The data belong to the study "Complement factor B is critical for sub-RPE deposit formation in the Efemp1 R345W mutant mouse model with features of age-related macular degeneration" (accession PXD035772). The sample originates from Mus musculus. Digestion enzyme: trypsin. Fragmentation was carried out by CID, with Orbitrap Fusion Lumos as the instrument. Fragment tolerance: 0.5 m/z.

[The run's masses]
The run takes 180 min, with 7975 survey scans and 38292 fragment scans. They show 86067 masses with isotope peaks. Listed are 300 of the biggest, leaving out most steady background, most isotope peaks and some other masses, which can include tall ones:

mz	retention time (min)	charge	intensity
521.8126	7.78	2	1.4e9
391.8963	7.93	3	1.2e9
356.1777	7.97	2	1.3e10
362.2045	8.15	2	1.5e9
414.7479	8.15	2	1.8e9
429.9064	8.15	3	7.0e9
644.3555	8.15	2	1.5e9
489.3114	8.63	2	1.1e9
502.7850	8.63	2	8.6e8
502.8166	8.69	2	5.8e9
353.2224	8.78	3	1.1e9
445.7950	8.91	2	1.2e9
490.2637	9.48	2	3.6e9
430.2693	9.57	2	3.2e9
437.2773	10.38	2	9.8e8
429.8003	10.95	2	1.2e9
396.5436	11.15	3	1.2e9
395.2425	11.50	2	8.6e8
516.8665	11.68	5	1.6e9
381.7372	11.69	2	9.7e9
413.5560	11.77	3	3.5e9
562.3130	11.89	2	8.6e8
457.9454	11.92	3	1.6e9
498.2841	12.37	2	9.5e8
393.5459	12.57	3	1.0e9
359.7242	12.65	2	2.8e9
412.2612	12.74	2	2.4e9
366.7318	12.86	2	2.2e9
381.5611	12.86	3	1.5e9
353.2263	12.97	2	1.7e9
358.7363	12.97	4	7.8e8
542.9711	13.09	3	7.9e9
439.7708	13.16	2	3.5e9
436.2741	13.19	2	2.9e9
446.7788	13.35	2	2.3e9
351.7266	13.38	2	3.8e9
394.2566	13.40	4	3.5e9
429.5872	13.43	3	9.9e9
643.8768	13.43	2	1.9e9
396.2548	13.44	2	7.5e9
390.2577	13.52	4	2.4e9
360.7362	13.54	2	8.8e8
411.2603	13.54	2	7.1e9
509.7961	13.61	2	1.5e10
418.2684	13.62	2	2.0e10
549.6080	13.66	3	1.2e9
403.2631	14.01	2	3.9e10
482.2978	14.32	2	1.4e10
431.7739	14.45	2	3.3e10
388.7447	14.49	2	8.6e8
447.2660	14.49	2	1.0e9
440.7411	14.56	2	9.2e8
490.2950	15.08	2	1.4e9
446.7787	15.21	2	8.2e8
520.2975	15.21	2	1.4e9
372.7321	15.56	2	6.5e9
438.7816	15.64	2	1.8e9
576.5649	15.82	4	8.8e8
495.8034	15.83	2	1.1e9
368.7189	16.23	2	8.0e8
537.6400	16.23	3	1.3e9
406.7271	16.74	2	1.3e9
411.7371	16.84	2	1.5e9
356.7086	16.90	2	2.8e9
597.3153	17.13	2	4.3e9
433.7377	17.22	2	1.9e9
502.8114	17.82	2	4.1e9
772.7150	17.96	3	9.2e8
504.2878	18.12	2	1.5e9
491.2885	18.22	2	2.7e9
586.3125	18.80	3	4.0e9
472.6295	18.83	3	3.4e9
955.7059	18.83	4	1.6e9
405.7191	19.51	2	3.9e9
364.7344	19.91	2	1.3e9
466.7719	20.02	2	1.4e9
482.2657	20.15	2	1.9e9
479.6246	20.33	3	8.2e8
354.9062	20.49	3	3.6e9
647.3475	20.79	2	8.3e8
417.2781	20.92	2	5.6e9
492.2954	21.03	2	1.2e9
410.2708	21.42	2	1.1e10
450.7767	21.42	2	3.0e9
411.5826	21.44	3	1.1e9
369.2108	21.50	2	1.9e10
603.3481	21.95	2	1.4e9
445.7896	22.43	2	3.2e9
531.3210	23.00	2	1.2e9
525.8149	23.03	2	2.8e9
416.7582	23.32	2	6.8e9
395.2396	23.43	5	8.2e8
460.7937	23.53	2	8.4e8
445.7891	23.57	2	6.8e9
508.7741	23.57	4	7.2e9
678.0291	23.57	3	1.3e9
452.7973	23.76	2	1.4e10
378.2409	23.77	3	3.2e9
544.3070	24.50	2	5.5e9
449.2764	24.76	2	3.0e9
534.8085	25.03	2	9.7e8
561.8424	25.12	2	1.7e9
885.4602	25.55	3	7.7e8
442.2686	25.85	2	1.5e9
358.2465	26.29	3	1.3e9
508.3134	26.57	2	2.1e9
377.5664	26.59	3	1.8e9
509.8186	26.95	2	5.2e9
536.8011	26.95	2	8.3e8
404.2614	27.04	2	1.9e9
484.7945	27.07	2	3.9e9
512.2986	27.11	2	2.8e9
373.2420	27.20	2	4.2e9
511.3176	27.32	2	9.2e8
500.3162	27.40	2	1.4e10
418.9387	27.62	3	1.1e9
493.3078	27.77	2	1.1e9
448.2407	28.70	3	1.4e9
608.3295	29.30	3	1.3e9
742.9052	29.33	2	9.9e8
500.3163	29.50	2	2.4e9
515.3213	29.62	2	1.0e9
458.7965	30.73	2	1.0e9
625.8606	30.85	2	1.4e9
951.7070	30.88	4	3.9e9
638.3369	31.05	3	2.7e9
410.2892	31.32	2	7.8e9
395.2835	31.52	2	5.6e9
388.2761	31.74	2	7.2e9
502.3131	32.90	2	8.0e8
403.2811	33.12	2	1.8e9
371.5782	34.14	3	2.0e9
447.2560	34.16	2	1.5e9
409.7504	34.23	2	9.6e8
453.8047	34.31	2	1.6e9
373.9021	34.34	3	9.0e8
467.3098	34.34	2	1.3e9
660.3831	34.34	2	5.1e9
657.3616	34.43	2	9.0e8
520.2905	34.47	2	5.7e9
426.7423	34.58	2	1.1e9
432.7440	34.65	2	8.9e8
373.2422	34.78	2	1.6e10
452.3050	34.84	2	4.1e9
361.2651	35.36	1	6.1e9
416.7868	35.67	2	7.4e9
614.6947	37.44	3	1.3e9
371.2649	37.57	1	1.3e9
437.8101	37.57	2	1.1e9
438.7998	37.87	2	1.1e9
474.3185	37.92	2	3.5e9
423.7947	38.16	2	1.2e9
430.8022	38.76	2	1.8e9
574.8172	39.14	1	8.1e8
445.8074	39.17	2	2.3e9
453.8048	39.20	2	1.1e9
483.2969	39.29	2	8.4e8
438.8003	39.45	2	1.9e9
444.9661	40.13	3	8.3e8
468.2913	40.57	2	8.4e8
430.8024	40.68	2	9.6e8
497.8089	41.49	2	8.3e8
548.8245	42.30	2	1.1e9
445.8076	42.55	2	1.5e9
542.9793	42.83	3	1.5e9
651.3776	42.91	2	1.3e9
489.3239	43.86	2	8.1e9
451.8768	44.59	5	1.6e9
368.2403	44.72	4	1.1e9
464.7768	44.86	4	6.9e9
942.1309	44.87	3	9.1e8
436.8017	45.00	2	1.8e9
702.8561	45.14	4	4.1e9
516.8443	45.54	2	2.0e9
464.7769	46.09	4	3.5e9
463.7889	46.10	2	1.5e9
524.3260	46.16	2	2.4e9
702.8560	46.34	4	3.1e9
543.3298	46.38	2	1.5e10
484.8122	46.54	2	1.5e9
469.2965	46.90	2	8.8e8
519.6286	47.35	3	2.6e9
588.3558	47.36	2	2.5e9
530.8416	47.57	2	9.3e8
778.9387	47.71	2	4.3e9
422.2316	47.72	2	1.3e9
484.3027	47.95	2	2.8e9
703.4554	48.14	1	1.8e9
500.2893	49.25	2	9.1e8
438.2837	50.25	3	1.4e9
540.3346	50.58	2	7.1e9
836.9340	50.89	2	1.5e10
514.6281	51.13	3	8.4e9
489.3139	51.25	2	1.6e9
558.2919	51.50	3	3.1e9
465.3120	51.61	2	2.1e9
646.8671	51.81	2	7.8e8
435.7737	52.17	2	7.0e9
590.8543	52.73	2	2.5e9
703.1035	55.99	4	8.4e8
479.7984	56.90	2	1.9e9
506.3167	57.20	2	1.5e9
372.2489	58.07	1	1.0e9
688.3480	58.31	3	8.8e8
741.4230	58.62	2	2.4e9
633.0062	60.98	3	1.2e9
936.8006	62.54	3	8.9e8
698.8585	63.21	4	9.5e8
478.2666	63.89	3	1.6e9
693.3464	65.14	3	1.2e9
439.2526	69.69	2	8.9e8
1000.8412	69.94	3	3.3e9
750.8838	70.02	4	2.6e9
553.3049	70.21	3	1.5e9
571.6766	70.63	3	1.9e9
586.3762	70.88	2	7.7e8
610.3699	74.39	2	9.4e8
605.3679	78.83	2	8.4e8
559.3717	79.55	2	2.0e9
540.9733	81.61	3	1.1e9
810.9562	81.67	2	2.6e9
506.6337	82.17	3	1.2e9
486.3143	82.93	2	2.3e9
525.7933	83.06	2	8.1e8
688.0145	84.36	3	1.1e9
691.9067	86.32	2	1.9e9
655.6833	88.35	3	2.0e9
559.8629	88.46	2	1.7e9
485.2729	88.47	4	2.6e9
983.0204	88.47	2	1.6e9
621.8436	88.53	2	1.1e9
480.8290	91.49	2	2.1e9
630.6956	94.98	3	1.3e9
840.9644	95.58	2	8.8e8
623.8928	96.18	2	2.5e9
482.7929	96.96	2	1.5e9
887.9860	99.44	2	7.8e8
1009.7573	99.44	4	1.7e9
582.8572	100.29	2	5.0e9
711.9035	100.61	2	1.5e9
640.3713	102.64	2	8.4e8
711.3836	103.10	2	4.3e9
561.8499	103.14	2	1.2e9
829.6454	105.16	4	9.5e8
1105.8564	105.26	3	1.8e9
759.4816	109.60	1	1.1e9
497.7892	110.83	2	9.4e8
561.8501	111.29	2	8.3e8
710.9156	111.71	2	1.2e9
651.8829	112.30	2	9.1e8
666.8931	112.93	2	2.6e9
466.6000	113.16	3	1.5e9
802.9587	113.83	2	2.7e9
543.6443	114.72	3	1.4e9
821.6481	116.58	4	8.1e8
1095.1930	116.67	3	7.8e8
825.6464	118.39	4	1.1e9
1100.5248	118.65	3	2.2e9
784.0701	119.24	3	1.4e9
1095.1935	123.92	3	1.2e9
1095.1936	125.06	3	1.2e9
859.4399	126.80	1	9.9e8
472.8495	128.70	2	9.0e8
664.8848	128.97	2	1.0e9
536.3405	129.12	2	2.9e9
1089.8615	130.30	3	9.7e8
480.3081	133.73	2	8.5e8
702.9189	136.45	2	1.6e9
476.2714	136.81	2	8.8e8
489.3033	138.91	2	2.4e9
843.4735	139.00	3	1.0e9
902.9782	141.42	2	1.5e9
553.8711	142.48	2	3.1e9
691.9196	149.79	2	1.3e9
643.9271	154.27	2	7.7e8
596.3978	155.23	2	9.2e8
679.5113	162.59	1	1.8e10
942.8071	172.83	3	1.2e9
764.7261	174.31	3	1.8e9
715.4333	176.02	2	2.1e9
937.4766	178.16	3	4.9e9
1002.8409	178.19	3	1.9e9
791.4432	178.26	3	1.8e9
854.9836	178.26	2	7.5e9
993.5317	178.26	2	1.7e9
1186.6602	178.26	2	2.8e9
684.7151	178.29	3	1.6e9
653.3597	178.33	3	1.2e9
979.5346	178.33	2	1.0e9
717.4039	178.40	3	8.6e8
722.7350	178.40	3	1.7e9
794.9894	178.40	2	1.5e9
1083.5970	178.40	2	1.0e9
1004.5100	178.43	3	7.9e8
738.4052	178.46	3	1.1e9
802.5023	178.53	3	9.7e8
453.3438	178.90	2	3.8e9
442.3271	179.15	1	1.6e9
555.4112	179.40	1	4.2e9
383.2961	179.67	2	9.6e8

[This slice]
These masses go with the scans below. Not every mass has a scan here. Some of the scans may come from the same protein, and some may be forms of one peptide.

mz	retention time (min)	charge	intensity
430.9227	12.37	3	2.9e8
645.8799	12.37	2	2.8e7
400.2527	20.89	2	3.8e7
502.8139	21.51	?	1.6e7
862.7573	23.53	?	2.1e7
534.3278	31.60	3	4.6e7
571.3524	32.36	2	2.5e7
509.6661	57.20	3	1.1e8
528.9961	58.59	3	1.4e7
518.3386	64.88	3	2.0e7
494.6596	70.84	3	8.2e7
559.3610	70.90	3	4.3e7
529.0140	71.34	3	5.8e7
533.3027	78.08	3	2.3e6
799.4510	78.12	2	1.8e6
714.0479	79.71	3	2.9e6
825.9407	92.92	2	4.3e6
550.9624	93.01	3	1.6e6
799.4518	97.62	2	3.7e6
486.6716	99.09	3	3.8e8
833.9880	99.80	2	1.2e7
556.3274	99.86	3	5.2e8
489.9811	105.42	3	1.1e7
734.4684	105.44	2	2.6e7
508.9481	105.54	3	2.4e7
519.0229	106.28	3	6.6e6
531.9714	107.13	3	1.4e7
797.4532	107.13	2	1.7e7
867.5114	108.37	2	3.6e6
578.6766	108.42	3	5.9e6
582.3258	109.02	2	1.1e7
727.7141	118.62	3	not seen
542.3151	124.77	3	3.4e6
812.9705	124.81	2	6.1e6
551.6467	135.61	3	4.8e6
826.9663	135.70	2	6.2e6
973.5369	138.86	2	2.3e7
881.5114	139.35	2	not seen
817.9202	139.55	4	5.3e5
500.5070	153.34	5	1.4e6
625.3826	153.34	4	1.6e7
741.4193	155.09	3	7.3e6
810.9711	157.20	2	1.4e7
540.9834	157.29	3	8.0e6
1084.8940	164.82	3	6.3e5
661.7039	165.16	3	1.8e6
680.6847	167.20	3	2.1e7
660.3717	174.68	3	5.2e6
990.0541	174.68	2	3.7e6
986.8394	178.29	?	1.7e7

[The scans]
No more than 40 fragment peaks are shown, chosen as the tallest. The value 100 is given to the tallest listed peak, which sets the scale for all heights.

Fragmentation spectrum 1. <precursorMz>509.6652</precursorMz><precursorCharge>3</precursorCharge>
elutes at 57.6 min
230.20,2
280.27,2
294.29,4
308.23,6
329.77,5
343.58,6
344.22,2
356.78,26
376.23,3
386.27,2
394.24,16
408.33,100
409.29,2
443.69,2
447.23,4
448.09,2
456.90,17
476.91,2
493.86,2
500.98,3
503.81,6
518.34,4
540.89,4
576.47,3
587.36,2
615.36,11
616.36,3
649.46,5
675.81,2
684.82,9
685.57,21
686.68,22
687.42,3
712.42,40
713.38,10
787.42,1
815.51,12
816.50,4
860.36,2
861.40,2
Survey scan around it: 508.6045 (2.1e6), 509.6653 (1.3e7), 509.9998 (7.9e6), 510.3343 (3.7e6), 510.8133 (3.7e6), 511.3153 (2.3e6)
Candidate sequences:
  [TMT6plex]-K[TMT6plex]VEPPAAK[TMT6plex]	99%
Peaks accounted for: 294.29: b1²⁺, 308.23: y4²⁺, 356.78: y5²⁺, 376.23: y1, 408.33: b3²⁺, 447.23: y2, 448.09: y2+i, 456.90: b4²⁺, 503.81: parent-H2O³⁺, 518.34: y3, 540.89: b6²⁺, 576.47: b7²⁺, 587.36: b1, 615.36: y4, 616.36: y4+i, 712.42: y5, 713.38: y5+i, 815.51: b3, 816.50: b3+i

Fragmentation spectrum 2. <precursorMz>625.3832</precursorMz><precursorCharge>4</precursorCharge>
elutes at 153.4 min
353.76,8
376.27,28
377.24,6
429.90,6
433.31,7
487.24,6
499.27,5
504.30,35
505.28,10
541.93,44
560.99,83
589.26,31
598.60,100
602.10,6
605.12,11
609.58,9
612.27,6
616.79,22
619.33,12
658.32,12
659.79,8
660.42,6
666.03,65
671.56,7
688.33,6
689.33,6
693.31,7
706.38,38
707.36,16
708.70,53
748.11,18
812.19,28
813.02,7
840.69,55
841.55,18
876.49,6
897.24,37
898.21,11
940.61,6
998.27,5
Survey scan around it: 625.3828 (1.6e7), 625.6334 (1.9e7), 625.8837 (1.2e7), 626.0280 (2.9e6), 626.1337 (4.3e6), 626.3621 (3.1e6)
Candidate sequences:
  [TMT6plex]-M[Oxidation]K[TMT6plex]PRPIAILQGLSDQK[TMT6plex]	99%
Peaks accounted for: 353.76: y4²⁺, 376.27: y1, 487.24: y2-NH3, 504.30: y2, 505.28: y2+i, 541.93: b10³⁺, 560.99: b11³⁺, 589.26: y14³⁺, 598.60: b12³⁺, 619.33: y3, 666.03: b14³⁺, 688.33: y4-H2O, 689.33: y4-NH3, 706.38: y4, 707.36: y4+i, 748.11: b9²⁺, 812.19: b10²⁺, 840.69: b11²⁺, 876.49: y6, 897.24: b12²⁺, 940.61: b13²⁺, 998.27: b14²⁺

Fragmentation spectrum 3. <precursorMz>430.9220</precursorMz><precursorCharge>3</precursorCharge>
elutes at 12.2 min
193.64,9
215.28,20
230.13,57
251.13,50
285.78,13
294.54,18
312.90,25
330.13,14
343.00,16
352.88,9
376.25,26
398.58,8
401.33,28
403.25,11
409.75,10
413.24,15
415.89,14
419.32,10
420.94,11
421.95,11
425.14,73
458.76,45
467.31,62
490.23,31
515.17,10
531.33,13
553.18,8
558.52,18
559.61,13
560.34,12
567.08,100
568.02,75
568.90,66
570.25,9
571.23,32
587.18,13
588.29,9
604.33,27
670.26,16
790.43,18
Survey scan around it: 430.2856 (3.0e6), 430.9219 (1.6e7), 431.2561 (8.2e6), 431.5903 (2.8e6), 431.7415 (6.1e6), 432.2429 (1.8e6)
Candidate sequences:
  [TMT6plex]-RDSVNNK[TMT6plex]	99%
Peaks accounted for: 193.64: b1²⁺, 251.13: b2²⁺, 294.54: b3²⁺, 376.25: y1, 401.33: b5²⁺, 425.14: parent-H2O³⁺, 490.23: y2, 560.34: a3, 570.25: b3-H2O, 571.23: b3-NH3, 604.33: y3, 790.43: y5

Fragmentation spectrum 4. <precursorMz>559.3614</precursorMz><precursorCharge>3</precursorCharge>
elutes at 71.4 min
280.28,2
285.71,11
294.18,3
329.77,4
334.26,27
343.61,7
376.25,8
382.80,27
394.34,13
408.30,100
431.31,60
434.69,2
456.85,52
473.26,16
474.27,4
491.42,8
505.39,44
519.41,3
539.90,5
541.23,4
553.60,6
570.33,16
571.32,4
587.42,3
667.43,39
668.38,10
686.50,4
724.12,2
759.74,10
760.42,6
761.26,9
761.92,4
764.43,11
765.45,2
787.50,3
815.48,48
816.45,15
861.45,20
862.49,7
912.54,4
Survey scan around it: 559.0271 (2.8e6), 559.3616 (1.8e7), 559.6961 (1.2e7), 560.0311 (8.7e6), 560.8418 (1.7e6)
Candidate sequences:
  [TMT6plex]-K[TMT6plex]VEPPPPPK[TMT6plex]	99%
Peaks accounted for: 285.71: y3²⁺, 294.18: b1²⁺, 334.26: y4²⁺, 343.61: b2²⁺, 376.25: y1, 382.80: y5²⁺, 408.30: b3²⁺, 431.31: y6²⁺, 456.85: b4²⁺, 473.26: y2, 474.27: y2+i, 505.39: b5²⁺, 570.33: y3, 571.32: y3+i, 587.42: b1, 667.43: y4, 668.38: y4+i, 686.50: b2, 764.43: y5, 765.45: y5+i, 787.50: a3, 815.48: b3, 816.45: b3+i, 861.45: y6, 862.49: y6+i, 912.54: b4

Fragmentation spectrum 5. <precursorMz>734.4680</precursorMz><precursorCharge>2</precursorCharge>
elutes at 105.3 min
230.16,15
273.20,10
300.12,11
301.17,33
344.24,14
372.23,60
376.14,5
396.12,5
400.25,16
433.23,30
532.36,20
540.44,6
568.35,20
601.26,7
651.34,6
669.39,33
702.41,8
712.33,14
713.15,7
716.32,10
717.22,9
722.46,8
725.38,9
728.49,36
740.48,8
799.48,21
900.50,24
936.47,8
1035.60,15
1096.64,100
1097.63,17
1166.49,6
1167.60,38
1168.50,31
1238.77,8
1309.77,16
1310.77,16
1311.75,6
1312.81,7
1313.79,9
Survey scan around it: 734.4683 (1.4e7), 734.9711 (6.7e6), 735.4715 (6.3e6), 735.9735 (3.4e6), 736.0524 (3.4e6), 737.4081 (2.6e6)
Candidate sequences:
  [TMT6plex]-AAPVTAPVVGK[TMT6plex]	99%
Peaks accounted for: 273.20: a1, 301.17: b1, 344.24: a2, 372.23: b2, 376.14: y1, 400.25: y6²⁺, 433.23: y2, 532.36: y3, 568.35: b4, 651.34: b5-H2O, 669.39: b5, 722.46: b6-H2O, 725.38: parent-H2O²⁺, 728.49: y5, 740.48: b6, 799.48: y6, 900.50: y7, 936.47: b8, 1035.60: b9, 1096.64: y9, 1097.63: y9+i, 1167.60: y10, 1168.50: y10+i

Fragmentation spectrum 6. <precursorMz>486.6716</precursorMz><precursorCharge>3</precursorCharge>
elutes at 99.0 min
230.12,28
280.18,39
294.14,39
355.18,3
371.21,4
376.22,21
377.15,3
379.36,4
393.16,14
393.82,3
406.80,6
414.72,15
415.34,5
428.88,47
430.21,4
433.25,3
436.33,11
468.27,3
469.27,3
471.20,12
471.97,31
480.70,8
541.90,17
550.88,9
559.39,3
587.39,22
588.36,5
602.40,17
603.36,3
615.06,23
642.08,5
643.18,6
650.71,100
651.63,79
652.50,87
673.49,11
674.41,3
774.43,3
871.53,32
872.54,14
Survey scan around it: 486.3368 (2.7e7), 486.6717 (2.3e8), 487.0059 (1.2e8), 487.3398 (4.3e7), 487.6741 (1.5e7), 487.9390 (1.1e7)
Candidate sequences:
  [TMT6plex]-K[TMT6plex]PTALLK[TMT6plex]	99%
Peaks accounted for: 294.14: b1²⁺, 376.22: y1, 377.15: y1+i, 393.16: b3²⁺, 428.88: b4²⁺, 436.33: y6²⁺, 480.70: parent-H2O³⁺, 541.90: b6²⁺, 559.39: a1, 587.39: b1, 588.36: b1+i, 602.40: y3, 603.36: y3+i, 673.49: y4, 674.41: y4+i, 774.43: y5, 871.53: y6, 872.54: y6+i

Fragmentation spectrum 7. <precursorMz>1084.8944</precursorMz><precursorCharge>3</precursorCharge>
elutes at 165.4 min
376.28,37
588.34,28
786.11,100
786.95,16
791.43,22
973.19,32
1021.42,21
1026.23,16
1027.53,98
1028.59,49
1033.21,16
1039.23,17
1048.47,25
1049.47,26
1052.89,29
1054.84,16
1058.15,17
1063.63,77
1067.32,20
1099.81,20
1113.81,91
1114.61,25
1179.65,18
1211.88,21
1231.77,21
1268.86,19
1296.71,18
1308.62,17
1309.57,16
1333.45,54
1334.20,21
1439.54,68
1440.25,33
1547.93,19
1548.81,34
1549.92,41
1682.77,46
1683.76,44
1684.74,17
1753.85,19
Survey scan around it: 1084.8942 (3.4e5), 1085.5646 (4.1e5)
Candidate sequences:
  [TMT6plex]-GYIVEMQEEGTTDWK[TMT6plex]PVNEPDK[TMT6plex]	90%
Peaks accounted for: 376.28: y1, 588.34: y3, 786.11: y9²⁺, 791.43: b5, 973.19: y13²⁺, 1027.53: y7, 1028.59: y7+i, 1113.81: b15²⁺, 1179.65: b8, 1211.88: b17²⁺, 1231.77: y17²⁺, 1268.86: b18²⁺, 1308.62: b9, 1309.57: b9+i, 1333.45: b19²⁺, 1439.54: b21²⁺, 1682.77: b13, 1683.76: b13+i

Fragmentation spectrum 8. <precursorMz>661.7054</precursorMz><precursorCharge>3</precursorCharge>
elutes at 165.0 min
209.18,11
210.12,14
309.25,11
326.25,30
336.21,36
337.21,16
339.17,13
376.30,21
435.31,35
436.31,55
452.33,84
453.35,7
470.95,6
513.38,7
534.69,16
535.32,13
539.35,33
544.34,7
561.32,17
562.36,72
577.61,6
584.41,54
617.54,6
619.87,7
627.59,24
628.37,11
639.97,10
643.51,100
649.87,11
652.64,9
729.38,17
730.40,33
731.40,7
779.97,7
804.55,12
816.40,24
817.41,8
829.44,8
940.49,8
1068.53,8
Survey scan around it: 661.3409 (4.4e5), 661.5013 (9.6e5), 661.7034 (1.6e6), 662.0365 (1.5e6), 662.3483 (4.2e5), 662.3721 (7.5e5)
Candidate sequences:
  [TMT6plex]-INGSEPLQVSW[Trp->Kynurenin]YK[TMT6plex]	90%
Peaks accounted for: 376.30: y1, 470.95: b7²⁺, 513.38: y6-H2O²⁺, 534.69: b8²⁺, 539.35: y2, 584.41: b9²⁺, 627.59: y8²⁺, 729.38: y3, 730.40: b5, 731.40: b5+i, 804.55: b12²⁺, 816.40: y4, 817.41: y4+i, 940.49: b7, 1068.53: b8

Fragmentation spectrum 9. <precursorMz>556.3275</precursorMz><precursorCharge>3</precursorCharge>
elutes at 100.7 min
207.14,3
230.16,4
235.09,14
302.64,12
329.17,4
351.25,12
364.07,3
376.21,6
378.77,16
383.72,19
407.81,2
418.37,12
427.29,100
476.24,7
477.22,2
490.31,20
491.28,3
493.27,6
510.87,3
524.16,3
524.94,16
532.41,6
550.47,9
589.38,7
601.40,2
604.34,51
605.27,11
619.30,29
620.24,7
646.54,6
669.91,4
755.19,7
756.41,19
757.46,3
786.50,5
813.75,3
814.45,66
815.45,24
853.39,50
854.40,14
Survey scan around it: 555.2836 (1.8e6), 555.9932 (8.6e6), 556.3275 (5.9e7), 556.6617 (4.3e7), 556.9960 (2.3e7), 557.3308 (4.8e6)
Candidate sequences:
  [TMT6plex]-VFQPLPHENK[TMT6plex]	99%
Peaks accounted for: 302.64: b3²⁺, 329.17: b1, 351.25: b4²⁺, 376.21: y1, 378.77: y4²⁺, 407.81: b5²⁺, 418.37: y5-H2O²⁺, 427.29: y5²⁺, 476.24: b2, 477.22: b2+i, 490.31: y2, 491.28: y2+i, 524.94: b7²⁺, 532.41: y7²⁺, 550.47: parent-H2O³⁺, 589.38: b8²⁺, 601.40: y3-H2O, 604.34: b3, 605.27: b3+i, 619.30: y3, 620.24: y3+i, 646.54: b9²⁺, 669.91: y9²⁺, 756.41: y4, 757.46: y4+i, 814.45: b5, 815.45: b5+i, 853.39: y5, 854.40: y5+i

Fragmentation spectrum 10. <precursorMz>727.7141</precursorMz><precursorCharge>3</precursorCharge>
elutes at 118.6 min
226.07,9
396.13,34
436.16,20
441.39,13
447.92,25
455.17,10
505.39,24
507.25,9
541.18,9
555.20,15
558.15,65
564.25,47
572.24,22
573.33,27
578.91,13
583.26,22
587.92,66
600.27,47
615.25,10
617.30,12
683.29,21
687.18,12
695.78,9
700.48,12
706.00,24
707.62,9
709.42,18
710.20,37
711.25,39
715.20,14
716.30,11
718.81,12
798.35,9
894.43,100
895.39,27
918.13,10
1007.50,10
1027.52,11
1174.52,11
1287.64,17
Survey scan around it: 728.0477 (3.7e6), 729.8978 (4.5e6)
Candidate sequences:
  [TMT6plex]-NTQPAGTQFLPELDHQR	90%
Peaks accounted for: 447.92: y7²⁺, 505.39: b8-H2O²⁺, 555.20: y4, 573.33: b3, 578.91: b9-H2O²⁺, 587.92: b9²⁺, 798.35: b6, 894.43: y7, 895.39: y7+i, 1007.50: y8, 1027.52: b8, 1174.52: b9, 1287.64: b10

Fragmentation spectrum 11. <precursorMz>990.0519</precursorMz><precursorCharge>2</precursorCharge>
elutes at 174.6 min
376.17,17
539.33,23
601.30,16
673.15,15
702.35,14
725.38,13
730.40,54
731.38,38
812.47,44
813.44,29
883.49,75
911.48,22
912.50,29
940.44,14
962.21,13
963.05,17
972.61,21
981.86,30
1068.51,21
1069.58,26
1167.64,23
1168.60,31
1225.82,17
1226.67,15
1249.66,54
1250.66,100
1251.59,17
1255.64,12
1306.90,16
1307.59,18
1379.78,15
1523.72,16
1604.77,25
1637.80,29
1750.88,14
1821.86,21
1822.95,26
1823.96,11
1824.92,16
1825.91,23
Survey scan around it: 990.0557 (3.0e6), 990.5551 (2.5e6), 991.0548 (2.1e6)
Against scan 8, this peptide measures about 4.01 Da lighter. Shared peaks include that scan's b5, b7, b8, y1 and y2. Moved by the same mass: scan 8's y3 to 725.38, y4 to 812.47.
Candidate sequences:
  [TMT6plex]-INGSEPLQVSWYK[TMT6plex]	99%
Peaks accounted for: 376.17: y1, 539.33: y2, 601.30: b4, 702.35: a5, 725.38: y3, 730.40: b5, 812.47: y4, 813.44: y4+i, 911.48: y5, 912.50: a7, 940.44: b7, 981.86: parent-NH3²⁺, 1068.51: b8, 1167.64: b9, 1249.66: y8

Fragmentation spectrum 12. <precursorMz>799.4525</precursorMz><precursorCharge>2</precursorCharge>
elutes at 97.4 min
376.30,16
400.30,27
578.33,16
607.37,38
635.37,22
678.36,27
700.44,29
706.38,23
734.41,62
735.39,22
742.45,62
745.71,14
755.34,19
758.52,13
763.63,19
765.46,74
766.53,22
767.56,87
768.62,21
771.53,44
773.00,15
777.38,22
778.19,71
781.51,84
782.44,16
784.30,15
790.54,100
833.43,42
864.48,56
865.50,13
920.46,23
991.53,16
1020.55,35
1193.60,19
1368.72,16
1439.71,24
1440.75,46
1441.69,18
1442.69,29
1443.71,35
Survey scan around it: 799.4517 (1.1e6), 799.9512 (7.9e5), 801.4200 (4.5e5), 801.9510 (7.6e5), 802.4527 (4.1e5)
Candidate sequences:
  [TMT6plex]-GTW[Trp->Kynurenin]GVVSAGSSK[TMT6plex]	85%
Peaks accounted for: 376.30: y1, 578.33: b3, 607.37: y4, 635.37: b4, 678.36: y5, 706.38: a5, 734.41: b5, 735.39: b5+i, 765.46: y6, 766.53: y6+i, 790.54: parent-H2O²⁺, 833.43: b6, 864.48: y7, 865.50: y7+i, 920.46: b7, 991.53: b8, 1020.55: y9, 1193.60: y10-NH3

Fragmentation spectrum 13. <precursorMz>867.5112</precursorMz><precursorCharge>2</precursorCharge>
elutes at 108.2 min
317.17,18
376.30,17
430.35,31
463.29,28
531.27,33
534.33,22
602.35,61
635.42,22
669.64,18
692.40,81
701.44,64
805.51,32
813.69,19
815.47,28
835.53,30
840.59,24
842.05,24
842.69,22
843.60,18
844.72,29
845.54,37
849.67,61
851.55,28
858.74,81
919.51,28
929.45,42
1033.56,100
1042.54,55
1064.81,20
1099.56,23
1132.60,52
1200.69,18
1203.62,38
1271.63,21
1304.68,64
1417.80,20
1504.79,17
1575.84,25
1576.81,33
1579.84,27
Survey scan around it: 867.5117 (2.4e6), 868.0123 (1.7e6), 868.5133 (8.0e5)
Candidate sequences:
  [TMT6plex]-SITAVNNLGTASK[TMT6plex]	99%
Peaks accounted for: 317.17: b1, 376.30: y1, 430.35: b2, 463.29: y2, 531.27: b3, 534.33: y3, 602.35: b4, 635.42: y4, 692.40: y5, 701.44: b5, 805.51: y6, 815.47: b6, 858.74: parent-H2O²⁺, 919.51: y7, 929.45: b7, 1033.56: y8, 1042.54: b8, 1099.56: b9, 1132.60: y9, 1200.69: b10, 1203.62: y10, 1271.63: b11, 1304.68: y11, 1417.80: y12

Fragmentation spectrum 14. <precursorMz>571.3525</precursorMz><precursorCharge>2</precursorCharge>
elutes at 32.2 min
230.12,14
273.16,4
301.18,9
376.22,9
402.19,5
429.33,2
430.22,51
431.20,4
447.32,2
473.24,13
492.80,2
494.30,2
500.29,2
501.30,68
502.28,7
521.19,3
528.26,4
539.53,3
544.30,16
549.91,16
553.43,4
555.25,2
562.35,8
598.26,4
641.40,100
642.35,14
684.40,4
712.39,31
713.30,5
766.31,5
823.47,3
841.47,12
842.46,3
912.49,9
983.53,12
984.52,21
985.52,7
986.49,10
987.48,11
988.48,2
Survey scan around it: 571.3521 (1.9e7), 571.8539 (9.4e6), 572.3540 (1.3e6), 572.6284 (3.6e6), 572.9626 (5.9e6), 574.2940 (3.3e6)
Candidate sequences:
  [TMT6plex]-AEAPPAK[TMT6plex]	99%
Peaks accounted for: 273.16: a1, 301.18: b1, 376.22: y1, 402.19: a2, 429.33: y2-H2O, 430.22: b2, 431.20: b2+i, 447.32: y2, 473.24: a3, 501.30: b3, 502.28: b3+i, 544.30: y3, 562.35: parent-H2O²⁺, 598.26: b4, 641.40: y4, 642.35: y4+i, 712.39: y5, 713.30: y5+i, 766.31: b6, 823.47: y6-H2O, 841.47: y6, 842.46: y6+i

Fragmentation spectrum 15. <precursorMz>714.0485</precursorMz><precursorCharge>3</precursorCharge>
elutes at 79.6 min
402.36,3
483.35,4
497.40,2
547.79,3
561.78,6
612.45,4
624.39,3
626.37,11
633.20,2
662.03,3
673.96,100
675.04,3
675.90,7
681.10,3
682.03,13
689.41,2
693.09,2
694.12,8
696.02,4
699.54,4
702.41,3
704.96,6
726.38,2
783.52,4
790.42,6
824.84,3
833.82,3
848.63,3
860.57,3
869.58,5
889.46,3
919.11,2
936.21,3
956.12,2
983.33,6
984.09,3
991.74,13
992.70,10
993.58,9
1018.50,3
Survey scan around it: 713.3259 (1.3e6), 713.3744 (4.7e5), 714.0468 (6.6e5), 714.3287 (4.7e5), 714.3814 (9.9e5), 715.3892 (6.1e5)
Candidate sequences:
  [TMT6plex]-K[TMT6plex]SEW[Trp->Kynurenin]EEVTNTAVER	90%
Peaks accounted for: 626.37: b6²⁺, 675.90: b7²⁺, 689.41: y6, 726.38: b8²⁺, 783.52: b9²⁺, 790.42: y7, 869.58: b11²⁺, 889.46: y8, 919.11: b12²⁺, 1018.50: y9

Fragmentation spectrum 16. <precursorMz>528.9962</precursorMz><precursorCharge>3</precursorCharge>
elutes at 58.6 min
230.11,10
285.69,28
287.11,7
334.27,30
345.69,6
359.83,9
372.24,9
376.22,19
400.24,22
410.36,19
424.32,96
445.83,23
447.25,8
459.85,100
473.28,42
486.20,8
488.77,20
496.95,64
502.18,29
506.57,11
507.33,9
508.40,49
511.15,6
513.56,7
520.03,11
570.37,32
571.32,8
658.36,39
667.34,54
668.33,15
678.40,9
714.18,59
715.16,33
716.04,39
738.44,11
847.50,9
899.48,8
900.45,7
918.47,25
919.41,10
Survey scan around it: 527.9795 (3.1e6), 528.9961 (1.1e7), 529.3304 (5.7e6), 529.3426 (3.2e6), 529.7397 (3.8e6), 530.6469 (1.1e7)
Candidate sequences:
  [TMT6plex]-K[TMT6plex]MEAPPPK[TMT6plex]	99%
Peaks accounted for: 285.69: y3²⁺, 334.27: y4²⁺, 359.83: b2²⁺, 376.22: y1, 424.32: b3²⁺, 459.85: b4²⁺, 473.28: y2, 508.40: b5²⁺, 570.37: y3, 571.32: y3+i, 667.34: y4, 668.33: y4+i, 738.44: y5, 847.50: b3, 918.47: b4, 919.41: b4+i

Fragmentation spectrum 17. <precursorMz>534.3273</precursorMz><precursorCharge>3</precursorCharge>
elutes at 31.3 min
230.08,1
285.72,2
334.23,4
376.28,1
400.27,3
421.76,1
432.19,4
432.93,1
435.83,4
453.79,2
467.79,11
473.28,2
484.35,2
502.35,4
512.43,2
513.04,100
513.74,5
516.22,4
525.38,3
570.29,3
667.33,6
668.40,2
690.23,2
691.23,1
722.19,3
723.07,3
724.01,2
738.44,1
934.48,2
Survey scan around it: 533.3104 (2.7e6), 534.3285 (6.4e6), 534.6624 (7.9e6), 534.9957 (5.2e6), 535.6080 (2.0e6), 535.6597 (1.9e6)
Compared with scan 16, the neutral mass is about 15.99 Da heavier. Shared peaks include scan 16's y2, y3, y4, y4²⁺ and y5. Shifted by that mass, divided by the ion's charge: that scan's b3²⁺ to 432.19, b4 to 934.48, b4²⁺ to 467.79, b5²⁺ to 516.22.
Candidate sequences:
  [TMT6plex]-K[TMT6plex]M[Oxidation]EAPPPK[TMT6plex]	99%
Peaks accounted for: 334.23: y4²⁺, 432.19: b3²⁺, 467.79: b4²⁺, 473.28: y2, 516.22: b5²⁺, 570.29: y3, 667.33: y4, 668.40: y4+i, 738.44: y5, 934.48: b4

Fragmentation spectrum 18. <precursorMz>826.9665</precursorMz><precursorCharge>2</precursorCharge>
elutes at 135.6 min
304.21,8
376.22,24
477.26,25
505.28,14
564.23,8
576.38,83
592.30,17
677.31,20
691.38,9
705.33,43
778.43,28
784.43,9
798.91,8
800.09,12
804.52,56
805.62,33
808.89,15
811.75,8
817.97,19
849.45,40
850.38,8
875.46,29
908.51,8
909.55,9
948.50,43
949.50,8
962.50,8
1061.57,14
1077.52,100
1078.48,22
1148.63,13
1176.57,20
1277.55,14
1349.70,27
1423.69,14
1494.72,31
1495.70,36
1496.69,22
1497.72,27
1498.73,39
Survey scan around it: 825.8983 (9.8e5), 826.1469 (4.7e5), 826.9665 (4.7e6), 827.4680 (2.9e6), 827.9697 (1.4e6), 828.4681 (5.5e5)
Candidate sequences:
  [TMT6plex]-GW[Dioxidation]SIVASDVTK[TMT6plex]	90%
Peaks accounted for: 376.22: y1, 477.26: y2 or a2, 505.28: b2, 564.23: a3, 576.38: y3, 592.30: b3, 677.31: a4, 691.38: y4, 705.33: b4, 778.43: y5, 804.52: b5, 805.62: b5+i, 817.97: parent-H2O²⁺, 849.45: y6, 850.38: y6+i, 875.46: b6, 948.50: y7, 949.50: y7+i, 962.50: b7, 1061.57: y8, 1077.52: b8, 1078.48: b8+i, 1148.63: y9, 1176.57: b9, 1277.55: b10, 1349.70: y10-NH3

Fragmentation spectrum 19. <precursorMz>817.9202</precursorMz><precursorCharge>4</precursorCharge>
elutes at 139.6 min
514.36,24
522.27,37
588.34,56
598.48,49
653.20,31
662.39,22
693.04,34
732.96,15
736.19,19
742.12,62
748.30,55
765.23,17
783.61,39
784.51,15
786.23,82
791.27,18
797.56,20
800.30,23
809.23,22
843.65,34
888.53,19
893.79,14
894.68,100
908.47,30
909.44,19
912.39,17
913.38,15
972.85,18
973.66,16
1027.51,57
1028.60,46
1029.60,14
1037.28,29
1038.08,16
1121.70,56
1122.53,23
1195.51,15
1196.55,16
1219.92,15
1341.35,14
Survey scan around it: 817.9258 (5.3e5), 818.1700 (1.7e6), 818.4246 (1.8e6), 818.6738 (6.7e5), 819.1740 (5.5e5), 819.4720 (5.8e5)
Relative to scan 7, the neutral mass is about 15.99 Da heavier. The peaks in common include scan 7's b5, y3, y7, y9²⁺ and y13²⁺. Moved by the same mass, divided by the ion's charge: scan 7's b8 to 1195.51, b15²⁺ to 1121.70, b17²⁺ to 1219.92, b19²⁺ to 1341.35.
Candidate sequences:
  [TMT6plex]-GYIVEM[Oxidation]QEEGTTDWK[TMT6plex]PVNEPDK[TMT6plex]	99%
Peaks accounted for: 514.36: y7²⁺, 588.34: y3, 662.39: b4, 693.04: y8²⁺, 732.96: b11-H2O²⁺, 742.12: b11²⁺, 783.61: b12-H2O²⁺, 786.23: y9²⁺, 791.27: b5, 843.65: y10²⁺, 893.79: y11²⁺, 912.39: y6-H2O, 972.85: y13²⁺, 1027.51: y7, 1028.60: y7+i, 1121.70: b15²⁺, 1195.51: b8, 1219.92: b17²⁺, 1341.35: b19²⁺

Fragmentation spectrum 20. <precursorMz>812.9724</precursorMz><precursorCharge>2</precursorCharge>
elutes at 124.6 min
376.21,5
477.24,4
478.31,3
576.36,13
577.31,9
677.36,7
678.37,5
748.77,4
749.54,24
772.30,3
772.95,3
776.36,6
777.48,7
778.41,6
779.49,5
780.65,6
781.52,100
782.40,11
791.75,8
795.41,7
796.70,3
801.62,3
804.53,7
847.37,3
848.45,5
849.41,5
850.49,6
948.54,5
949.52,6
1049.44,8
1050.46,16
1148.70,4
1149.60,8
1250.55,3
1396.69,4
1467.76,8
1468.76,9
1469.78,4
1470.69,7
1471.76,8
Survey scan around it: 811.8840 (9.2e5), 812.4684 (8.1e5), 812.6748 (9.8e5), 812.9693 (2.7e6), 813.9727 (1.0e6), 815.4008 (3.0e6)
Compared with scan 18, this peptide measures about 27.99 Da lighter. Shared peaks include that scan's y1, y3, y6 and y7. Shifted by that mass: that scan's b4 to 677.36, b5 to 776.36, b6 to 847.37, b8 to 1049.44.
Candidate sequences:
  [TMT6plex]-GW[Trp->Kynurenin]SIVASDVTK[TMT6plex]	85%
Peaks accounted for: 376.21: y1, 576.36: y3, 677.36: b4, 776.36: b5, 847.37: b6, 849.41: y6, 948.54: y7, 1049.44: b8

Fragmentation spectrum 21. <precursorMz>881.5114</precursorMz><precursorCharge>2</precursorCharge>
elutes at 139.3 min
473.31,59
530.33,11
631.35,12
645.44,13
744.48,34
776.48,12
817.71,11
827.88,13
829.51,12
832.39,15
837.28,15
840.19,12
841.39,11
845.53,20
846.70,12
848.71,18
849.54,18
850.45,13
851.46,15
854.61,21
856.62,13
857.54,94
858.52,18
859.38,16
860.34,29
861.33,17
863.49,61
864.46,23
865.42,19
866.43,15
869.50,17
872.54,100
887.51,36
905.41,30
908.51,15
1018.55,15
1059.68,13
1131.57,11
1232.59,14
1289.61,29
Candidate sequences:
  [TMT6plex]-NSVTLIW[Oxidation]TEPK[TMT6plex]	90%
Peaks accounted for: 473.31: y2, 530.33: b3, 631.35: b4, 744.48: b5, 829.51: a6, 857.54: b6, 858.52: b6+i, 872.54: parent-H2O²⁺, 887.51: y5-H2O, 905.41: y5, 1018.55: y6, 1059.68: b7, 1131.57: y7, 1232.59: y8, 1289.61: b9

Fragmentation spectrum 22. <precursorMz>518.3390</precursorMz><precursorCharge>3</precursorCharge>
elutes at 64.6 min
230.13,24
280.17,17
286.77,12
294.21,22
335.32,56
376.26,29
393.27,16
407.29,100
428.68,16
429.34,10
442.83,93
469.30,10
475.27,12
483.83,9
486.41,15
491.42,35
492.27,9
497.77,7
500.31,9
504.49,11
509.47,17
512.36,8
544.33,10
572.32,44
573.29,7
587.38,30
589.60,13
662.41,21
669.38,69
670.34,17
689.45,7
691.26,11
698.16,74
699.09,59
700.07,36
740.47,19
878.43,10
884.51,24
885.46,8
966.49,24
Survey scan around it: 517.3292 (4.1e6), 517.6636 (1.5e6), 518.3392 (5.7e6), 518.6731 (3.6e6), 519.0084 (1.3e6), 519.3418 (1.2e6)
Candidate sequences:
  [TMT6plex]-K[TMT6plex]PEAPPVK[TMT6plex]	99%
Peaks accounted for: 286.77: y3²⁺, 294.21: b1²⁺, 335.32: y4²⁺, 376.26: y1, 407.29: b3²⁺, 442.83: b4²⁺, 475.27: y2, 483.83: y7²⁺, 491.42: b5²⁺, 512.36: parent-H2O³⁺, 572.32: y3, 573.29: y3+i, 587.38: b1, 589.60: b7²⁺, 669.38: y4, 670.34: y4+i, 740.47: y5, 884.51: b4, 885.46: b4+i, 966.49: y7

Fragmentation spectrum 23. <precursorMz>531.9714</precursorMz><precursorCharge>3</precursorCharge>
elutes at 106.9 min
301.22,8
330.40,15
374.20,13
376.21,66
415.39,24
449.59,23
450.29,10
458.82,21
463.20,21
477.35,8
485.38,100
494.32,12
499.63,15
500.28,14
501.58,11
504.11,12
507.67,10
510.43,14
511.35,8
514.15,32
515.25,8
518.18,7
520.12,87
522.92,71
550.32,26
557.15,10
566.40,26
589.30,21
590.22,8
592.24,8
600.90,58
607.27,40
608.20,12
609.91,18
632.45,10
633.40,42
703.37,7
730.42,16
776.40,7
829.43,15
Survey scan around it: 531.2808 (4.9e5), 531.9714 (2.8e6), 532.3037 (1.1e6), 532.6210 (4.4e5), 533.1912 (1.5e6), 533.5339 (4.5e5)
Against scan 12, this peptide measures about 4.00 Da lighter. Recurring here: that scan's y1 and y4. Shifted by that mass: that scan's b5 to 730.42, b6 to 829.43.
Candidate sequences:
  [TMT6plex]-GTWGVVSAGSSK[TMT6plex]	99%
Peaks accounted for: 376.21: y1, 415.39: b6²⁺, 458.82: b7²⁺, 463.20: y2, 485.38: b8-H2O²⁺, 494.32: b8²⁺, 522.92: b9²⁺, 550.32: y3, 566.40: b10²⁺, 589.30: y4-H2O, 590.22: y4-H2O+i, 600.90: b11-H2O²⁺, 607.27: y4, 608.20: y4+i, 609.91: b11²⁺, 730.42: b5, 829.43: b6

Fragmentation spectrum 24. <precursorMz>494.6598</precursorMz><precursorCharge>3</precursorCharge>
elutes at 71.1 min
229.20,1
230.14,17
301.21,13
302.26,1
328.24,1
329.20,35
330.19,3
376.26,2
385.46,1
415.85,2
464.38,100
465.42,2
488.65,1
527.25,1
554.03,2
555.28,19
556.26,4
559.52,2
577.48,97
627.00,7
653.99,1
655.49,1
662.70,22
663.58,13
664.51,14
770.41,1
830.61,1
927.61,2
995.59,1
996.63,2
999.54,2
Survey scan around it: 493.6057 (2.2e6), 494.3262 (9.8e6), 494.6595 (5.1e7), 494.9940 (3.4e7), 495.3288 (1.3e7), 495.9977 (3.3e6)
Candidate sequences:
  [TMT6plex]-VPEPPK[TMT6plex]K[TMT6plex]	95%
Peaks accounted for: 301.21: a1, 329.20: b1, 376.26: y1, 415.85: y3²⁺, 464.38: y4²⁺, 555.28: b3, 556.26: b3+i, 577.48: y6²⁺, 927.61: y4

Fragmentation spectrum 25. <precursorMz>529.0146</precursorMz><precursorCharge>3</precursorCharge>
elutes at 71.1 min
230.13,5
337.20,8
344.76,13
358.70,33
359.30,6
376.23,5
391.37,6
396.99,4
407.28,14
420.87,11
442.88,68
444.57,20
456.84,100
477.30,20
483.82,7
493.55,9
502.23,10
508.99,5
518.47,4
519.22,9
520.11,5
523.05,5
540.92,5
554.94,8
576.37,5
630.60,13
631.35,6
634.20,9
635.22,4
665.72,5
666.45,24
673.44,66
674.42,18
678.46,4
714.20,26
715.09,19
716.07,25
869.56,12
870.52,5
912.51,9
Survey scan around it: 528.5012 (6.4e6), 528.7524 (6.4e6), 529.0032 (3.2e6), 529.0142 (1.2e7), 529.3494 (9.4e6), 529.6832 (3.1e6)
Candidate sequences:
  [TMT6plex]-K[TMT6plex]EPVPVTK[TMT6plex]	99%
Peaks accounted for: 337.20: y4²⁺, 358.70: b2²⁺, 376.23: y1, 407.28: b3²⁺, 456.84: b4²⁺, 477.30: y2, 523.05: parent-H2O³⁺, 554.94: b6²⁺, 576.37: y3, 673.44: y4, 674.42: y4+i, 869.56: y6, 870.52: y6+i, 912.51: b4

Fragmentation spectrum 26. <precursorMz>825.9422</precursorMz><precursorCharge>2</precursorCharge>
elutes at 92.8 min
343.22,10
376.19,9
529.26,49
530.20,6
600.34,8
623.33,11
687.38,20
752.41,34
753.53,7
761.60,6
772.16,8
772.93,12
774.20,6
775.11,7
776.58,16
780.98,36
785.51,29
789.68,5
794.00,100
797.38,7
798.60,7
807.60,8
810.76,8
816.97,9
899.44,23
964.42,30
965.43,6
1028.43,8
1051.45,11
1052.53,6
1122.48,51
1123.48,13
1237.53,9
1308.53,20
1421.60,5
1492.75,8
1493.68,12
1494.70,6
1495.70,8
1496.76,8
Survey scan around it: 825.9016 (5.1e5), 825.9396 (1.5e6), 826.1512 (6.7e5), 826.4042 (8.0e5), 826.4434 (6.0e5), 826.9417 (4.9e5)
Candidate sequences:
  [TMT6plex]-IADASPDEGW[Trp->Kynurenin]K[TMT6plex]	90%
Peaks accounted for: 343.22: b1, 376.19: y1, 529.26: b3, 530.20: b3+i, 600.34: b4, 623.33: y3, 687.38: b5, 752.41: y4, 753.53: y4+i, 816.97: parent-H2O²⁺, 899.44: b7, 964.42: y6, 965.43: y6+i, 1028.43: b8, 1051.45: y7, 1052.53: y7+i, 1122.48: y8, 1123.48: y8+i, 1237.53: y9, 1308.53: y10

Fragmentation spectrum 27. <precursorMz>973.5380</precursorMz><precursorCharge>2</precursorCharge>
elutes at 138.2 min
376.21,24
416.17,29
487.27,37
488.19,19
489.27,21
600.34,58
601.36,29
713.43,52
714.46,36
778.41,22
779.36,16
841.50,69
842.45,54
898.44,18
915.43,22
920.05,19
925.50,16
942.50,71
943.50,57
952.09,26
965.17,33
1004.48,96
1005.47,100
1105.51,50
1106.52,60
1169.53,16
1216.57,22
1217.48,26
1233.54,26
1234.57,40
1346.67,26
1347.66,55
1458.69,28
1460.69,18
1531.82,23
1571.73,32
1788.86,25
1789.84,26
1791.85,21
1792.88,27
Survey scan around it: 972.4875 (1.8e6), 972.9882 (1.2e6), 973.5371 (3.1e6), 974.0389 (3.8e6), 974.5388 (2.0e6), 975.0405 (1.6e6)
Candidate sequences:
  [TMT6plex]-GEALLQTPEC[Carbamidomethyl]EIK[TMT6plex]	99%
Peaks accounted for: 376.21: y1, 416.17: b2, 487.27: b3, 489.27: y2, 600.34: b4, 713.43: b5, 778.41: y4, 841.50: b6, 925.50: b7-NH3, 942.50: b7, 1004.48: y6, 1105.51: y7, 1216.57: y8-NH3, 1233.54: y8, 1346.67: y9

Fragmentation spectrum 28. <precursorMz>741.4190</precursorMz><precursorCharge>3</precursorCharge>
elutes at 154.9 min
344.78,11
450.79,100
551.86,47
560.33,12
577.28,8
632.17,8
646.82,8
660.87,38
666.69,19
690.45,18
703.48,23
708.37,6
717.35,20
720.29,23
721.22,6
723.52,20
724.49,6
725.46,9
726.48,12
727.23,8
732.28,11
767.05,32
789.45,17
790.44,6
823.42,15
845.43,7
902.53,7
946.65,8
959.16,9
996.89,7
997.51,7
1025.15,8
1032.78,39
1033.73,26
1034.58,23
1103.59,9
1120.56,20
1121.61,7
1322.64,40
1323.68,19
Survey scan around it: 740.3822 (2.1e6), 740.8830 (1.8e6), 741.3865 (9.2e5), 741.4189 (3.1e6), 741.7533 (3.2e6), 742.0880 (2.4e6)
Candidate sequences:
  [TMT6plex]-TK[TMT6plex]PDSDW[Dioxidation]IVITSTLR	90%
Peaks accounted for: 344.78: b2²⁺, 450.79: b4²⁺, 551.86: b6²⁺, 560.33: y5-NH3, 577.28: y5, 660.87: b7²⁺, 690.45: y6, 708.37: b8-H2O²⁺, 717.35: b8²⁺, 767.05: b9²⁺, 789.45: y7, 790.44: y7+i, 823.42: b10²⁺, 902.53: y8, 946.65: y14²⁺, 959.16: b13-H2O²⁺, 1103.59: y9-NH3, 1120.56: y9, 1121.61: y9+i, 1322.64: y11, 1323.68: y11+i

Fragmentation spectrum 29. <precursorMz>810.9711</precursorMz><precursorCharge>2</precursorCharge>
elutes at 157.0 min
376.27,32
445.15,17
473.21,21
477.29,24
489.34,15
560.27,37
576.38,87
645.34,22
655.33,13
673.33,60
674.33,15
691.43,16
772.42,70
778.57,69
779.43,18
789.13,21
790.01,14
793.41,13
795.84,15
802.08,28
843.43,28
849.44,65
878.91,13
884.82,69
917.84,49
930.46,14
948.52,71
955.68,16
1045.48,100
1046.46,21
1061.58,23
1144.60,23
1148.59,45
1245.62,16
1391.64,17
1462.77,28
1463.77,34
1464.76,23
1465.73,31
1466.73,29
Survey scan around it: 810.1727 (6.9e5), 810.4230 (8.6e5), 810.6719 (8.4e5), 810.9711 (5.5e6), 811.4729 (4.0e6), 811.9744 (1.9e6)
Compared with scan 20, this peptide measures about 4.00 Da lighter. Shared peaks include scan 20's y1, y3, y6 and y7. Shifted by that mass: that scan's b4 to 673.33, b5 to 772.42, b6 to 843.43, b8 to 1045.48.
Candidate sequences:
  [TMT6plex]-GWSIVASDVTK[TMT6plex]	99%
Peaks accounted for: 376.27: y1, 445.15: a2, 473.21: b2, 477.29: y2, 560.27: b3, 576.38: y3, 645.34: a4, 655.33: b4-H2O, 673.33: b4, 691.43: y4, 772.42: b5, 778.57: y5, 779.43: y5+i, 802.08: parent-H2O²⁺, 843.43: b6, 849.44: y6, 930.46: b7, 948.52: y7, 1045.48: b8, 1046.46: b8+i, 1061.58: y8, 1144.60: b9, 1148.59: y9, 1245.62: b10

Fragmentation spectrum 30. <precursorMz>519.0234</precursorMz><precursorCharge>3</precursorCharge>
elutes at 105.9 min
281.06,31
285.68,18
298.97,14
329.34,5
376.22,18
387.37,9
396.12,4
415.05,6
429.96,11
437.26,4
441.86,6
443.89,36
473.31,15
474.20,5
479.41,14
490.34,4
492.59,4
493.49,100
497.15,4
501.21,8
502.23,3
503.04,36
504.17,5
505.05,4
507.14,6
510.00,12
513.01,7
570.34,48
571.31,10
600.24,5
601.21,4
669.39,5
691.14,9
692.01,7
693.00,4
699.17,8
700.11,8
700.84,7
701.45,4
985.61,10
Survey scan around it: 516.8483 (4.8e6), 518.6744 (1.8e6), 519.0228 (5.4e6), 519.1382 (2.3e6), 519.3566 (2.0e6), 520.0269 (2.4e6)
Candidate sequences:
  [TMT6plex]-K[TMT6plex]VSLVPPK[TMT6plex]	99%
Peaks accounted for: 285.68: y3²⁺, 376.22: y1, 387.37: b3²⁺, 443.89: b4²⁺, 473.31: y2, 474.20: y2+i, 493.49: b5²⁺, 570.34: y3, 571.31: y3+i, 985.61: b5

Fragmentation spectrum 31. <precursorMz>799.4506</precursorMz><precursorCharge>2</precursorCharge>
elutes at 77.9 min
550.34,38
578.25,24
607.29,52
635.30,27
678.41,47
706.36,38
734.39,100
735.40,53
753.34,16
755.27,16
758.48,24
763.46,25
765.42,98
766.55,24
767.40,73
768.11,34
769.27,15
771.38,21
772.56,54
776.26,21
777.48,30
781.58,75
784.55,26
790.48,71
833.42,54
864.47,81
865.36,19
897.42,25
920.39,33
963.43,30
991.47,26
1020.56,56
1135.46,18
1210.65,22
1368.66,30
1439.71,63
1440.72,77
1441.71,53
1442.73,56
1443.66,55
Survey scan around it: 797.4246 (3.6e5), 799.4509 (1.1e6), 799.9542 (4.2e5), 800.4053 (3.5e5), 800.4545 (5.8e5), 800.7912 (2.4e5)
Same precursor as scan 12, but 20 min earlier. The peaks in common include that scan's b6, b7, b8, y4, y5, y6, y7 and y9.
Candidate sequences:
  [TMT6plex]-GTW[Trp->Kynurenin]GVVSAGSSK[TMT6plex]	90%
Peaks accounted for: 550.34: y3 or a3, 578.25: b3, 607.29: y4, 635.30: b4, 678.41: y5, 706.36: a5, 734.39: b5, 735.40: b5+i, 765.42: y6, 766.55: y6+i, 790.48: parent-H2O²⁺, 833.42: b6, 864.47: y7, 865.36: y7+i, 920.39: b7, 963.43: y8 or a8, 991.47: b8, 1020.56: y9, 1135.46: b10, 1210.65: y10

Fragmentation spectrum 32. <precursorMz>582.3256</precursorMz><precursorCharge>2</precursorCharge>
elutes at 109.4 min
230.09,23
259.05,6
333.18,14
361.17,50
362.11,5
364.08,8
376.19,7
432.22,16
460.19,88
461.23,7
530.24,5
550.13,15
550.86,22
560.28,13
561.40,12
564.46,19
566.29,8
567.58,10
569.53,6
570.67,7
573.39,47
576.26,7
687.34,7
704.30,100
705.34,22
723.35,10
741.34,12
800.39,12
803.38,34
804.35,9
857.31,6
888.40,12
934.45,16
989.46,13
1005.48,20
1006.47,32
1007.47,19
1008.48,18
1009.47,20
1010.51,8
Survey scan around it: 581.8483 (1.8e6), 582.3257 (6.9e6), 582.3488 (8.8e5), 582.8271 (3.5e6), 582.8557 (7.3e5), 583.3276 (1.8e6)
Candidate sequences:
  [TMT6plex]-MVPPSFTR	98%
Peaks accounted for: 259.05: y2-NH3, 333.18: a1, 361.17: b1, 362.11: b1+i, 432.22: a2, 460.19: b2, 461.23: b2+i, 573.39: parent-H2O²⁺, 687.34: y6-NH3, 704.30: y6, 705.34: y6+i, 723.35: b5-H2O, 741.34: b5, 803.38: y7, 804.35: y7+i, 888.40: b6, 989.46: b7

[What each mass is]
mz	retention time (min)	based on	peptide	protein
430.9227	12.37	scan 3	[TMT6plex]-RDSVNNK[TMT6plex]	Ttn
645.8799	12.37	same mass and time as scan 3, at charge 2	[TMT6plex]-RDSVNNK[TMT6plex]	Ttn
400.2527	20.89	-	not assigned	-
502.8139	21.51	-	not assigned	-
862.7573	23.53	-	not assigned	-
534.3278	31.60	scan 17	[TMT6plex]-K[TMT6plex]M[Oxidation]EAPPPK[TMT6plex]	Ttn
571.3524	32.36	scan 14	[TMT6plex]-AEAPPAK[TMT6plex]	Ttn
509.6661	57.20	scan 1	[TMT6plex]-K[TMT6plex]VEPPAAK[TMT6plex]	Ttn
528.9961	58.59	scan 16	[TMT6plex]-K[TMT6plex]MEAPPPK[TMT6plex]	Ttn
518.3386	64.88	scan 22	[TMT6plex]-K[TMT6plex]PEAPPVK[TMT6plex]	Ttn
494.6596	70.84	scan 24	[TMT6plex]-VPEPPK[TMT6plex]K[TMT6plex]	Ttn
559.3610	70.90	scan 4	[TMT6plex]-K[TMT6plex]VEPPPPPK[TMT6plex]	Ttn
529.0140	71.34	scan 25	[TMT6plex]-K[TMT6plex]EPVPVTK[TMT6plex]	Ttn
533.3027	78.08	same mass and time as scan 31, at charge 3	[TMT6plex]-GTW[Trp->Kynurenin]GVVSAGSSK[TMT6plex]	Ttn
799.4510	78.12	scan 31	[TMT6plex]-GTW[Trp->Kynurenin]GVVSAGSSK[TMT6plex]	Ttn
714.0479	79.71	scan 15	[TMT6plex]-K[TMT6plex]SEW[Trp->Kynurenin]EEVTNTAVER	Ttn
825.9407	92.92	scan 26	[TMT6plex]-IADASPDEGW[Trp->Kynurenin]K[TMT6plex]	Ttn
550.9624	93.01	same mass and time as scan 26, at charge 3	[TMT6plex]-IADASPDEGW[Trp->Kynurenin]K[TMT6plex]	Ttn
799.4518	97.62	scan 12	[TMT6plex]-GTW[Trp->Kynurenin]GVVSAGSSK[TMT6plex]	Ttn
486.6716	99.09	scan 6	[TMT6plex]-K[TMT6plex]PTALLK[TMT6plex]	Ttn
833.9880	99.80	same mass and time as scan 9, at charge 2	[TMT6plex]-VFQPLPHENK[TMT6plex]	Cstb
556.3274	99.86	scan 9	[TMT6plex]-VFQPLPHENK[TMT6plex]	Cstb
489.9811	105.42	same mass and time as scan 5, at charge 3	[TMT6plex]-AAPVTAPVVGK[TMT6plex]	Ttn
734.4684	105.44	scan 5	[TMT6plex]-AAPVTAPVVGK[TMT6plex]	Ttn
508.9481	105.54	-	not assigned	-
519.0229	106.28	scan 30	[TMT6plex]-K[TMT6plex]VSLVPPK[TMT6plex]	Ttn
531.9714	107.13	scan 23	[TMT6plex]-GTWGVVSAGSSK[TMT6plex]	Ttn
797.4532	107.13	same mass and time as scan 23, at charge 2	[TMT6plex]-GTWGVVSAGSSK[TMT6plex]	Ttn
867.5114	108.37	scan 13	[TMT6plex]-SITAVNNLGTASK[TMT6plex]	Ttn
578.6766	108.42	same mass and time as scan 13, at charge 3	[TMT6plex]-SITAVNNLGTASK[TMT6plex]	Ttn
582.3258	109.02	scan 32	[TMT6plex]-MVPPSFTR	Ttn
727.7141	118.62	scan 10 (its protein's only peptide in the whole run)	[TMT6plex]-NTQPAGTQFLPELDHQR	Paxx (rests on one peptide)
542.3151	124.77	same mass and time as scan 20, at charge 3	[TMT6plex]-GW[Trp->Kynurenin]SIVASDVTK[TMT6plex]	Ttn
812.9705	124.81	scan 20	[TMT6plex]-GW[Trp->Kynurenin]SIVASDVTK[TMT6plex]	Ttn
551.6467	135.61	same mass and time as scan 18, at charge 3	[TMT6plex]-GW[Dioxidation]SIVASDVTK[TMT6plex]	Ttn
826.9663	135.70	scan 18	[TMT6plex]-GW[Dioxidation]SIVASDVTK[TMT6plex]	Ttn
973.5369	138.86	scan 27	[TMT6plex]-GEALLQTPEC[Carbamidomethyl]EIK[TMT6plex]	Ttn
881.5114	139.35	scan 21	[TMT6plex]-NSVTLIW[Oxidation]TEPK[TMT6plex]	Ttn
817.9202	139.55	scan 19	[TMT6plex]-GYIVEM[Oxidation]QEEGTTDWK[TMT6plex]PVNEPDK[TMT6plex]	Ttn
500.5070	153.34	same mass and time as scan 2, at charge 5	[TMT6plex]-M[Oxidation]K[TMT6plex]PRPIAILQGLSDQK[TMT6plex]	Ttn
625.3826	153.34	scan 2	[TMT6plex]-M[Oxidation]K[TMT6plex]PRPIAILQGLSDQK[TMT6plex]	Ttn
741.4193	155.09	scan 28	[TMT6plex]-TK[TMT6plex]PDSDW[Dioxidation]IVITSTLR	Ttn
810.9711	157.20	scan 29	[TMT6plex]-GWSIVASDVTK[TMT6plex]	Ttn
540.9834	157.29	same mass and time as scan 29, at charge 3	[TMT6plex]-GWSIVASDVTK[TMT6plex]	Ttn
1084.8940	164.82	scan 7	[TMT6plex]-GYIVEMQEEGTTDWK[TMT6plex]PVNEPDK[TMT6plex]	Ttn
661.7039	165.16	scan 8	[TMT6plex]-INGSEPLQVSW[Trp->Kynurenin]YK[TMT6plex]	Ttn
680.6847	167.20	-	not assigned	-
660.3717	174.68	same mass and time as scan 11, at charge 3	[TMT6plex]-INGSEPLQVSWYK[TMT6plex]	Ttn
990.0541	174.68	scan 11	[TMT6plex]-INGSEPLQVSWYK[TMT6plex]	Ttn
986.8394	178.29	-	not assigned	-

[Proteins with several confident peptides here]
- Scans 1, 2, 3, 4, 5, 6, 7, 8, 11, 12, 13, 14, 15, 16, 17, 18, 19, 20, 21, 22, 23, 24, 25, 26, 27, 28, 29, 30, 31 and 32: 23 peptides of Titin (Ttn, A2ASS6). These scans cover residues 2357-2372, 6685-6692, 8027-8039, 10174-10180, 10194-10201, 10977-10991, 11106-11114, 11223-11229, 11715-11722, 11807-11814, 12559-12566, 12835-12845, 13932-13944, 16633-16647, 17332-17345, 17527-17548, 17984-17996, 19438-19449, 19836-19846, 20328-20338, 21905-21911 and 22077-22087 of its 35213 residues.